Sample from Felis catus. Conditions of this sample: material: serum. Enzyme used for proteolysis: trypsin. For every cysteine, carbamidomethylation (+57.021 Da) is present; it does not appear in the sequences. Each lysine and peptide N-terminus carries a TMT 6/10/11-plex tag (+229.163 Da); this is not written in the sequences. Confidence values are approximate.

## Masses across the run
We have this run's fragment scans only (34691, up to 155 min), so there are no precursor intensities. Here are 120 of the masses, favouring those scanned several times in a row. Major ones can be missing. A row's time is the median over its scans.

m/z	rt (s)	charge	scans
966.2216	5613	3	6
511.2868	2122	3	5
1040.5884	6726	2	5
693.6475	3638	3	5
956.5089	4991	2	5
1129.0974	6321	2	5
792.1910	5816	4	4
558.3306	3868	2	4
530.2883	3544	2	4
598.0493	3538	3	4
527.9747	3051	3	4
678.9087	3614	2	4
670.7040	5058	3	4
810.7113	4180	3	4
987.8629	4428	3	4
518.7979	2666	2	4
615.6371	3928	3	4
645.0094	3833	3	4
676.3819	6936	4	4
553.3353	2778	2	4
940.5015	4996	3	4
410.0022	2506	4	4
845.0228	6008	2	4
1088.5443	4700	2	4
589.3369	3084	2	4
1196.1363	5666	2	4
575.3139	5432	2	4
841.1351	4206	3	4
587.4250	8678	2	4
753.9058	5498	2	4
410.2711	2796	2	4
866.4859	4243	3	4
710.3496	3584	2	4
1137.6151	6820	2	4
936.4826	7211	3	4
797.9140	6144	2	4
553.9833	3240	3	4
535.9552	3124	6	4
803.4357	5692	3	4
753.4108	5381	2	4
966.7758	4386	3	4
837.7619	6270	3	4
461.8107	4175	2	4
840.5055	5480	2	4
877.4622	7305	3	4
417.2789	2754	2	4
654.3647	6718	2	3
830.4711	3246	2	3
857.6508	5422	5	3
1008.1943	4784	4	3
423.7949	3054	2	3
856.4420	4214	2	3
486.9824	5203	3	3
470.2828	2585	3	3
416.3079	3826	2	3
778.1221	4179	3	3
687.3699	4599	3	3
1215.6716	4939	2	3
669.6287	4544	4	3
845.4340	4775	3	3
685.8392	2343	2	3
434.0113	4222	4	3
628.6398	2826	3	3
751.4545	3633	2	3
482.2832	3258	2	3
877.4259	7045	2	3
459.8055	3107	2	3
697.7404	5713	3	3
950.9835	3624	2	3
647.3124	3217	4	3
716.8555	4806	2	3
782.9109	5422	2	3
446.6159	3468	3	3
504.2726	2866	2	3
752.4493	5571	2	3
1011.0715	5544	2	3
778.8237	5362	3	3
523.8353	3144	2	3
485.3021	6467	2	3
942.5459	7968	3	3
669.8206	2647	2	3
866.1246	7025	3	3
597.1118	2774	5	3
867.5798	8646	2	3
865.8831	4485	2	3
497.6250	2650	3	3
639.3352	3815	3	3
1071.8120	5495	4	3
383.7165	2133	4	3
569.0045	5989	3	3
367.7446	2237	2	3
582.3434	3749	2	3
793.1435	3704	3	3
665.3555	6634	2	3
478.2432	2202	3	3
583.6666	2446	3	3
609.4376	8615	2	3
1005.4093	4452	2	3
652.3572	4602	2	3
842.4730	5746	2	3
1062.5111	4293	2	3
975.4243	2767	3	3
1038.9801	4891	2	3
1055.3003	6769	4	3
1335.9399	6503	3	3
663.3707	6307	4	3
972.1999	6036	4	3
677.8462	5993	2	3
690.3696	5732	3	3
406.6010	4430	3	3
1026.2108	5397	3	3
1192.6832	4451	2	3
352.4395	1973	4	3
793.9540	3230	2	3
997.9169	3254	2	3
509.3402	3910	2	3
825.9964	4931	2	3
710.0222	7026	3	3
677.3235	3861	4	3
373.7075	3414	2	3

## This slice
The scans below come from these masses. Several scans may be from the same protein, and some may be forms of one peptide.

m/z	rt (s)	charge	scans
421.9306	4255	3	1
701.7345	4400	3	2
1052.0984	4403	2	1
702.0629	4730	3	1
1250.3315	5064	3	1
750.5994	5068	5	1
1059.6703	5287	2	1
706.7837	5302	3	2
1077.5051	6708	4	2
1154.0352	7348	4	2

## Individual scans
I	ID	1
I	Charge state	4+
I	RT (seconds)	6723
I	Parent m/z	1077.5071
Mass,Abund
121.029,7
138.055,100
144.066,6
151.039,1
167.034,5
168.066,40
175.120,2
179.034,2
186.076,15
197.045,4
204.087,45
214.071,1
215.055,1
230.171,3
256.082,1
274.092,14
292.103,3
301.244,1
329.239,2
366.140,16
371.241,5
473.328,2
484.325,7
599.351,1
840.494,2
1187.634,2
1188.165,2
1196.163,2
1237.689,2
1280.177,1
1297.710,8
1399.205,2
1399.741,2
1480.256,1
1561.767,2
Proposed peptide: VTN(HexNAc4Hex5NeuAc1)ETLSLSFMVLQDIPVR isolated at M+2
Conf.: 90%
Alternatives: none
From: Alpha-2-macroglobulin (A2M, A0ABI7YCN6)
Ion assignments: 138.055 (HexNAc fragment) | 204.087 (HexNAc) | 168.066 (HexNAc-2H2O) | 366.140 (HexHexNAc) | 186.076 (HexNAc-H2O) | 274.092 (NeuAc-H2O) | 1297.710 (Y1(2+)) | 484.325 (y4) | 144.066 (HexNAc fragment) | 371.241 (y3) | 292.103 (NeuAc) | 230.171 (cleaved tag) | 175.120 (y1) | 1196.163 (Y0(2+)) | 840.494 (y7) | 329.239 (b1) | 599.351 (y5) | 301.244 (a1) | 1480.256 (Y3(2+))

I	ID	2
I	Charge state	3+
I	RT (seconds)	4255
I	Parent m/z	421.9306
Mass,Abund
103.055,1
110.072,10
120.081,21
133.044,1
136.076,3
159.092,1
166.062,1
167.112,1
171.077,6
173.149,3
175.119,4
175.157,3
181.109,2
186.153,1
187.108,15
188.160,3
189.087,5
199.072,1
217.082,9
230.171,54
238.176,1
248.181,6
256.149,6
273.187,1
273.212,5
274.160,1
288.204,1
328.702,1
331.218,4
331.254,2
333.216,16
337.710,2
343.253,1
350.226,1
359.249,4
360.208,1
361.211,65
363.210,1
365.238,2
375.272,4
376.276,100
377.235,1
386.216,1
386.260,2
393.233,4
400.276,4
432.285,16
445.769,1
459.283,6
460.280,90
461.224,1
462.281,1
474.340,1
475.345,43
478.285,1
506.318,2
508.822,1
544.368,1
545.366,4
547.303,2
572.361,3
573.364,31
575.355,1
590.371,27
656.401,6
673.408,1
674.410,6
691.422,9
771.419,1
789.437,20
Proposed peptide: MVITDVK
Conf.: 99%
Alternatives: none
From: Alpha-2-macroglobulin (A2M, A0ABI7YCN6)
Ion assignments: 376.276 (y1) | 460.280 (b2) | 361.211 (b1) | 230.171 (cleaved tag) | 475.345 (y2) | 573.364 (b3) | 590.371 (y3) | 789.437 (b5) | 432.285 (a2) | 333.216 (a1) | 691.422 (y4) | 217.082 (internal-TD) | 674.410 (b4) | 656.401 (b4-H2O) | 189.087 (internal-TD-CO) | 359.249 (y1-NH3) | 545.366 (a3) | 572.361 (y3-H2O) | 238.176 (y2(2+)) | 673.408 (y4-H2O) | 199.072 (internal-TD-H2O)

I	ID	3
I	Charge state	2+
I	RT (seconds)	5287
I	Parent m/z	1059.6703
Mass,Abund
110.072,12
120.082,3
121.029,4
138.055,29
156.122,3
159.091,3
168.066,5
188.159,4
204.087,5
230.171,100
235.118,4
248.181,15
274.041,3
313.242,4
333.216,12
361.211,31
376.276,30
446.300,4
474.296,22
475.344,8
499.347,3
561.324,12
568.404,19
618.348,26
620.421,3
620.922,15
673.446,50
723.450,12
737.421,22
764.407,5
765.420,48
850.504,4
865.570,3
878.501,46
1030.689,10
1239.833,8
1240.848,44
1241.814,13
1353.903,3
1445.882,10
Proposed peptide: MLSGFIPLKPTVK
Conf.: 99%
Alternatives: none
From: Alpha-2-macroglobulin (A2M, A0ABI7YCN6)
Ion assignments: 230.171 (cleaved tag) | 673.446 (y4) | 765.420 (b5) | 878.501 (b6) | 1240.848 (y7) | 361.211 (b1) | 376.276 (y1) | 618.348 (b4) | 737.421 (a5) | 474.296 (b2) | 568.404 (internal-PLK) | 620.922 (y7(2+)) | 723.450 (b9(2+)) | 333.216 (a1) | 561.324 (b3) | 1445.882 (b9) | 1030.689 (y5) | 475.344 (y2) | 850.504 (a6) | 446.300 (a2) | 1353.903 (y8) | 865.570 (internal-PLKPTV) | 120.082 (Imm-F)

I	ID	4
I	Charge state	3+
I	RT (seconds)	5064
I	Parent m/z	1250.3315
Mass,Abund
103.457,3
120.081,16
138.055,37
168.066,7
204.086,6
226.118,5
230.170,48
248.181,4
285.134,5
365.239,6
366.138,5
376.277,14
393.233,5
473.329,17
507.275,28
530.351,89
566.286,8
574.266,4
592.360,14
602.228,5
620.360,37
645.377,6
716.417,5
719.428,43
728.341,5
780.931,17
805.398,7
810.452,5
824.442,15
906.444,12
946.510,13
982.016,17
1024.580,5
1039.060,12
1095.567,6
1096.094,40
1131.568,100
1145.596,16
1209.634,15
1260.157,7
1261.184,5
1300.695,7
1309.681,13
Proposed peptide: YNIVPEKEESPFALDVQTVPQTCDGPK
Conf.: 99%
Alternatives: none
From: Alpha-2-macroglobulin (A2M, A0ABI7YCN6)
Ion assignments: 1131.568 (y8) | 530.351 (y3) | 230.170 (cleaved tag) | 719.428 (b4) | 1096.094 (b15(2+)) | 620.360 (b3) | 507.275 (b2) | 780.931 (b9(2+)) | 982.016 (b13(2+)) | 473.329 (y2) | 120.081 (Imm-F) | 1209.634 (b17(2+)) | 824.442 (b10(2+)) | 592.360 (a3) | 376.277 (y1) | 946.510 (b12(2+)) | 906.444 (y6) | 566.286 (y8(2+)) | 1300.695 (b19-H2O(2+)) | 1260.157 (b18(2+)) | 805.398 (y5) | 645.377 (y4) | 365.239 (a1) | 226.118 (internal-PQ) | 716.417 (b8(2+)) | 393.233 (b1)

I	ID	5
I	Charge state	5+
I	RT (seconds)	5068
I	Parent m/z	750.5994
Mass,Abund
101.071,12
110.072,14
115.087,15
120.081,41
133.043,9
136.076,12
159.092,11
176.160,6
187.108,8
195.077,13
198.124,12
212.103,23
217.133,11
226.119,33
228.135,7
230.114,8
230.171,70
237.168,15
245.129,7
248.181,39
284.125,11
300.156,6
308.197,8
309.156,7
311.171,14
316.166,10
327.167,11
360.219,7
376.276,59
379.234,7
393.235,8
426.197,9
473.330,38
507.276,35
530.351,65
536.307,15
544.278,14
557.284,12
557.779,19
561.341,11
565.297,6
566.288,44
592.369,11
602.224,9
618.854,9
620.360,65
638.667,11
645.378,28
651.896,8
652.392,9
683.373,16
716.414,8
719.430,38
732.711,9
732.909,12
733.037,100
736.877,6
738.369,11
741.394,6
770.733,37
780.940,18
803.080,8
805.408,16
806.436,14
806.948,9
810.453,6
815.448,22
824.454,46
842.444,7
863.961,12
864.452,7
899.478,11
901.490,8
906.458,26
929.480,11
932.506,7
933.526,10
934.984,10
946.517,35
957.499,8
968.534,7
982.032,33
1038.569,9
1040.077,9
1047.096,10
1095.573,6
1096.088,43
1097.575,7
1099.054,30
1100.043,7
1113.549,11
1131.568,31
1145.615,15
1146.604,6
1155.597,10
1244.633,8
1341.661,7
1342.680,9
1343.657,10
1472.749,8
The same neutral mass as scan 4, in a different charge state and at about the same time. The peaks in common include scan 4's y1, y2, y3, y4, y5, y6, y8 and y8(2+).
Proposed peptide: YNIVPEKEESPFALDVQTVPQTCDGPK
Conf.: 99%
Alternatives: none
From: Alpha-2-macroglobulin (A2M, A0ABI7YCN6)
Ion assignments: 230.171 (cleaved tag) | 530.351 (y3) | 620.360 (b3) | 376.276 (y1) | 824.454 (b10(2+)) | 566.288 (y8(2+)) | 1096.088 (b15(2+)) | 120.081 (Imm-F) | 473.330 (y2) | 719.430 (b4) | 946.517 (b12(2+)) | 507.276 (b2) | 226.119 (internal-PQ) | 982.032 (b13(2+)) | 1131.568 (y8) | 645.378 (y4) | 906.458 (y6) | 212.103 (internal-QT-H2O) | 815.448 (b10-H2O(2+)) | 557.779 (y8-NH3(2+)) | 780.940 (b9(2+)) | 805.408 (y5) | 1145.615 (b16(2+)) | 237.168 (y2(2+)) | 544.278 (internal-PFALD) | 101.071 (Imm-Q) | 198.124 (internal-PQ-CO) | 557.284 (y8-H2O(2+)) | 136.076 (Imm-Y) | 592.369 (a3) | 929.480 (y15(2+)) | 327.167 (internal-PQT) | 217.133 (internal-PF-CO) | 1113.549 (y8-H2O) | 316.166 (internal-PFA) | 1038.569 (b14(2+)) | 133.043 (Imm-C(cam)) | 652.392 (b7(2+) iso1) | 602.224 (internal-PQTCD) | 230.114 (internal-QT) | 716.414 (b8(2+)) | 393.235 (b1) | 651.896 (b7(2+)) | 245.129 (internal-PF) | 309.156 (internal-PQT-H2O) | 228.135 (internal-NI) | 842.444 (internal-PEKEE) | 300.156 (internal-ALD)

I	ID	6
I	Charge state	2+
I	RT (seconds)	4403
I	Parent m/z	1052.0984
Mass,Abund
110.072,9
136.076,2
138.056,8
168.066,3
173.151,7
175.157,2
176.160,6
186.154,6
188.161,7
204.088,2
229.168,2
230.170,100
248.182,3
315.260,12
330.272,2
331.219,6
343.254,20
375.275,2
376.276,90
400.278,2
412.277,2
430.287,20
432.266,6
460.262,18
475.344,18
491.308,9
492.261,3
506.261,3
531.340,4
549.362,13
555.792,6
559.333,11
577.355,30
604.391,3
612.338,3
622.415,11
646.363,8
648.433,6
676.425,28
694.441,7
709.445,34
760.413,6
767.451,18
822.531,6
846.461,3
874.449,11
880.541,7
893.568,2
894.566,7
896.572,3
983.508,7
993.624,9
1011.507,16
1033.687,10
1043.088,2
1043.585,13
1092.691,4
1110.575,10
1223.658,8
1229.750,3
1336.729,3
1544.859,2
Proposed peptide: TEVSNNHVLIYLDK
Conf.: 99%
Alternatives: none
From: Alpha-2-macroglobulin (A2M, A0ABI7YCN6)
Ion assignments: 230.170 (cleaved tag) | 376.276 (y1) | 460.262 (b2) | 767.451 (y4) | 1011.507 (b7) | 1043.585 (precursor-NH3(2+)) | 559.333 (b3) | 874.449 (b6) | 1110.575 (b8) | 110.072 (Imm-H) | 491.308 (y2) | 993.624 (y6) | 1223.658 (b9) | 646.363 (b4) | 880.541 (y5) | 983.508 (a7) | 331.219 (b1) | 432.266 (a2) | 760.413 (b5) | 555.792 (b8(2+)) | 531.340 (a3) | 1092.691 (y7) | 1336.729 (b10) | 604.391 (y3) | 612.338 (b9(2+)) | 506.261 (b7(2+)) | 1229.750 (y8) | 1544.859 (y11) | 1043.088 (precursor-H2O(2+)) | 136.076 (Imm-Y)

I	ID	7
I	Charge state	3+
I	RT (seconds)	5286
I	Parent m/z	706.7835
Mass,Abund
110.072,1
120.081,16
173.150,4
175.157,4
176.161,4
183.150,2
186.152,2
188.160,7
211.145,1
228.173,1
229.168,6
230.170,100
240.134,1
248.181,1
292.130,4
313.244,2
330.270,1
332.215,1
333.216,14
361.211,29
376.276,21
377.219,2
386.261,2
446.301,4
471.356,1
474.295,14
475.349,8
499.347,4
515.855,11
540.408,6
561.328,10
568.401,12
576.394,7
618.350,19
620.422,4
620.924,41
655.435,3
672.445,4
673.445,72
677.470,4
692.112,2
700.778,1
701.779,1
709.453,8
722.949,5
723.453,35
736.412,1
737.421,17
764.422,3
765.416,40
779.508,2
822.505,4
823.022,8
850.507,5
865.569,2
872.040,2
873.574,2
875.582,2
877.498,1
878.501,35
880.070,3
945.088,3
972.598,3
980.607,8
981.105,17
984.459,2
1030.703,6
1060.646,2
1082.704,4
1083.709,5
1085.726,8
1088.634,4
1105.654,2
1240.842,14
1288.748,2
Same neutral mass as scan 3, at another charge and at about the same time. The peaks in common include scan 3's b6, b9(2+), y1, y2, y4, y5, y7 and y7(2+).
Proposed peptide: MLSGFIPLKPTVK
Conf.: 99%
Alternatives: none
From: Alpha-2-macroglobulin (A2M, A0ABI7YCN6)
Ion assignments: 230.170 (cleaved tag) | 673.445 (y4) | 620.924 (y7(2+)) | 765.416 (b5) | 723.453 (b9(2+)) | 878.501 (b6) | 361.211 (b1) | 376.276 (y1) | 618.350 (b4) | 737.421 (a5) | 120.081 (Imm-F) | 474.295 (b2) | 1240.842 (y7) | 333.216 (a1) | 568.401 (internal-PLK) | 515.855 (y5(2+)) | 561.328 (b3) | 823.022 (y11(2+)) | 475.349 (y2) | 576.394 (y3) | 1030.703 (y5) | 850.507 (a6) | 292.130 (internal-SGF) | 446.301 (a2) | 1088.634 (b8) | 822.505 (b11(2+)) | 677.470 (y8(2+)) | 655.435 (y4-H2O) | 779.508 (y10(2+)) | 872.040 (b12(2+)) | 183.150 (internal-IP-CO) | 1060.646 (a8) | 865.569 (internal-PLKPTV) | 211.145 (internal-IP) | 700.778 (precursor-H2O(3+))

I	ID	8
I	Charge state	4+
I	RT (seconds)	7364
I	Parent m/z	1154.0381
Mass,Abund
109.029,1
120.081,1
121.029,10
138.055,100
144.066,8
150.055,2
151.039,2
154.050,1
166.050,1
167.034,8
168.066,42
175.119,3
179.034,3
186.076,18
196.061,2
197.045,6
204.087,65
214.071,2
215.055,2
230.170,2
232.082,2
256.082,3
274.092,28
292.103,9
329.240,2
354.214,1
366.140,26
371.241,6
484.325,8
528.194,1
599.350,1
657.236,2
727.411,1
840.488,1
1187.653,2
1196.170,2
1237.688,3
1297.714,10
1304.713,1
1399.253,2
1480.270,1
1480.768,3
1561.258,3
Proposed peptide: VTNETLSLSFMVLQDIPVR plus an N-glycan near 2222 Da; its composition is open
Conf.: 90%
Alternatives: none
From: Alpha-2-macroglobulin (A2M, A0ABI7YCN6)
Ion assignments: 138.055 (HexNAc fragment) | 204.087 (HexNAc) | 168.066 (HexNAc-2H2O) | 274.092 (NeuAc-H2O) | 366.140 (HexHexNAc) | 186.076 (HexNAc-H2O) | 1297.714 (Y1(2+)) | 292.103 (NeuAc) | 484.325 (y4) | 144.066 (HexNAc fragment) | 371.241 (y3) | 1480.768 (Y3(2+) iso1) | 175.119 (y1) | 230.170 (cleaved tag) | 1196.170 (Y0(2+)) | 657.236 (HexHexNAcNeuAc) | 1399.253 (Y2(2+)) | 329.240 (b1) | 528.194 (Hex2HexNAc) | 1304.713 (y11) | 840.488 (y7) | 354.214 (y3-NH3) | 599.350 (y5) | 120.081 (Imm-F) | 1480.270 (Y3(2+)) | 727.411 (y6)

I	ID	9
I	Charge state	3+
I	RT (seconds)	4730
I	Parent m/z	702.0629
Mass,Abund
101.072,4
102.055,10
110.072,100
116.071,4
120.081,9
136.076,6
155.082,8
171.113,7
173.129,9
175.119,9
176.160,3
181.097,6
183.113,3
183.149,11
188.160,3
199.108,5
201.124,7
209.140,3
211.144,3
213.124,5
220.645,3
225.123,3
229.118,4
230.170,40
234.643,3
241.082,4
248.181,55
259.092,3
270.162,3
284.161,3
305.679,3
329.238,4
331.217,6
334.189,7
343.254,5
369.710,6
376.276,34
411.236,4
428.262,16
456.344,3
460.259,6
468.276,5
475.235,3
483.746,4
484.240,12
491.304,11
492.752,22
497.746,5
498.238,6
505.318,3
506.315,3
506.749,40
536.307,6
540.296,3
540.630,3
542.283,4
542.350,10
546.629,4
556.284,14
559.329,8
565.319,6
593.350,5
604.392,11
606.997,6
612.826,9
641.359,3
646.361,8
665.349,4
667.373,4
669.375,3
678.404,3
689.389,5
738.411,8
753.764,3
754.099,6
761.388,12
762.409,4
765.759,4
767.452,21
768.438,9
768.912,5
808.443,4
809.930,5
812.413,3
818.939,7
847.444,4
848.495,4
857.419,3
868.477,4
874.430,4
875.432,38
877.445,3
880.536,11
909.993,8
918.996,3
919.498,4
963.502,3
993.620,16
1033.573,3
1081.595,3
Relative to scan 6, this peptide measures about 0.98 Da heavier. The peaks in common include that scan's b3, b4, y1, y2, y3, y4, y5 and y6. Shifted by that mass, divided by the ion's charge: that scan's b5 to 761.388, b6 to 875.432, b7(2+) to 506.749, b8(2+) to 556.284, b9(2+) to 612.826.
Proposed peptide: TEVSN(deam)NHVLIYLDK
Conf.: 95%
Alternatives: none
From: Alpha-2-macroglobulin (A2M, A0ABI7YCN6)
Ion assignments: 110.072 (Imm-H) | 506.749 (b7(2+)) | 230.170 (cleaved tag) | 875.432 (b6) | 376.276 (y1) | 767.452 (y4) | 993.620 (y6) | 556.284 (b8(2+)) | 761.388 (b5) | 491.304 (y2) | 604.392 (y3) | 880.536 (y5) | 102.055 (Imm-E) | 612.826 (b9(2+)) | 646.361 (b4) | 559.329 (b3) | 201.124 (internal-EV-CO) | 498.238 (b7-NH3(2+)) | 331.217 (b1) | 136.076 (Imm-Y) | 460.259 (b2) | 497.746 (b7-H2O(2+)) | 229.118 (internal-EV) | 857.419 (b6-H2O)

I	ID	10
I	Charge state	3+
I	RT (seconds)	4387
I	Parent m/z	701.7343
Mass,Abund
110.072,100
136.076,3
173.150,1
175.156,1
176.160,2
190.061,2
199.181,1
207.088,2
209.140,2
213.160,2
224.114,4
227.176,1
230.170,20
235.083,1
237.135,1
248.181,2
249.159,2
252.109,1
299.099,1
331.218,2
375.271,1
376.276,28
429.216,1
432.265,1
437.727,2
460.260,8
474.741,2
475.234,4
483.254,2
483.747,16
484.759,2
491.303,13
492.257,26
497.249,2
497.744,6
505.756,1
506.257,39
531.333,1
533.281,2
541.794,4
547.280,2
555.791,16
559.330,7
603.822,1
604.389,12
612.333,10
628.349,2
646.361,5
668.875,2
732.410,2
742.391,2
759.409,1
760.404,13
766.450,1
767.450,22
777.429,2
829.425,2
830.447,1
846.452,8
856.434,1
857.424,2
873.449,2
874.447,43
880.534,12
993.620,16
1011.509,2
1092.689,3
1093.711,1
The same neutral mass as scan 6, at another charge and at about the same time. Recurring here: scan 6's b9(2+), y1, y2, y3, y4, y5, y6 and y7.
Proposed peptide: TEVSNNHVLIYLDK
Conf.: 99%
Alternatives: none
From: Alpha-2-macroglobulin (A2M, A0ABI7YCN6)
Ion assignments: 110.072 (Imm-H) | 874.447 (b6) | 506.257 (b7(2+)) | 376.276 (y1) | 767.450 (y4) | 230.170 (cleaved tag) | 555.791 (b8(2+)) | 993.620 (y6) | 491.303 (y2) | 760.404 (b5) | 604.389 (y3) | 880.534 (y5) | 612.333 (b9(2+)) | 846.452 (a6) | 460.260 (b2) | 559.330 (b3) | 497.744 (b7-NH3(2+)) | 646.361 (b4) | 224.114 (internal-NH-CO) | 136.076 (Imm-Y) | 1092.689 (y7) | 209.140 (internal-HV-CO) | 668.875 (b10(2+)) | 331.218 (b1) | 547.280 (b8-NH3(2+)) | 1011.509 (b7) | 857.424 (b6-NH3) | 742.391 (b5-H2O) | 732.410 (a5) | 213.160 (internal-VL) | 628.349 (b4-H2O) | 497.249 (b7-H2O(2+)) | 227.176 (internal-LI) | 199.181 (internal-LI-CO) | 237.135 (internal-HV) | 531.333 (a3) | 603.822 (b9-NH3(2+)) | 856.434 (b6-H2O) | 432.265 (a2) | 252.109 (internal-NH)

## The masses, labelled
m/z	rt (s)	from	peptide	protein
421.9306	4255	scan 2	MVITDVK	A2M
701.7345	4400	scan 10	TEVSNNHVLIYLDK	A2M
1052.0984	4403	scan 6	TEVSNNHVLIYLDK	A2M
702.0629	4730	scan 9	TEVSN(deam)NHVLIYLDK	A2M
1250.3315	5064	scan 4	YNIVPEKEESPFALDVQTVPQTCDGPK	A2M
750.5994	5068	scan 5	YNIVPEKEESPFALDVQTVPQTCDGPK	A2M
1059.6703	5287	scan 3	MLSGFIPLKPTVK	A2M
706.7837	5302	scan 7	MLSGFIPLKPTVK	A2M
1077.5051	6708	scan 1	VTN(HexNAc4Hex5NeuAc1)ETLSLSFMVLQDIPVR isolated at M+2	A2M
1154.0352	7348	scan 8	VTNETLSLSFMVLQDIPVR, glycosylated (about 2222 Da of glycan, composition uncertain)	A2M

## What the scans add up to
- Scans 1, 2, 3, 4, 5, 6, 7, 8, 9 and 10: 5 peptides of Alpha-2-macroglobulin (A2M, A0ABI7YCN6). These scans cover residues 1320-1346, 1368-1387 and 1398-1430 of its 1464 residues.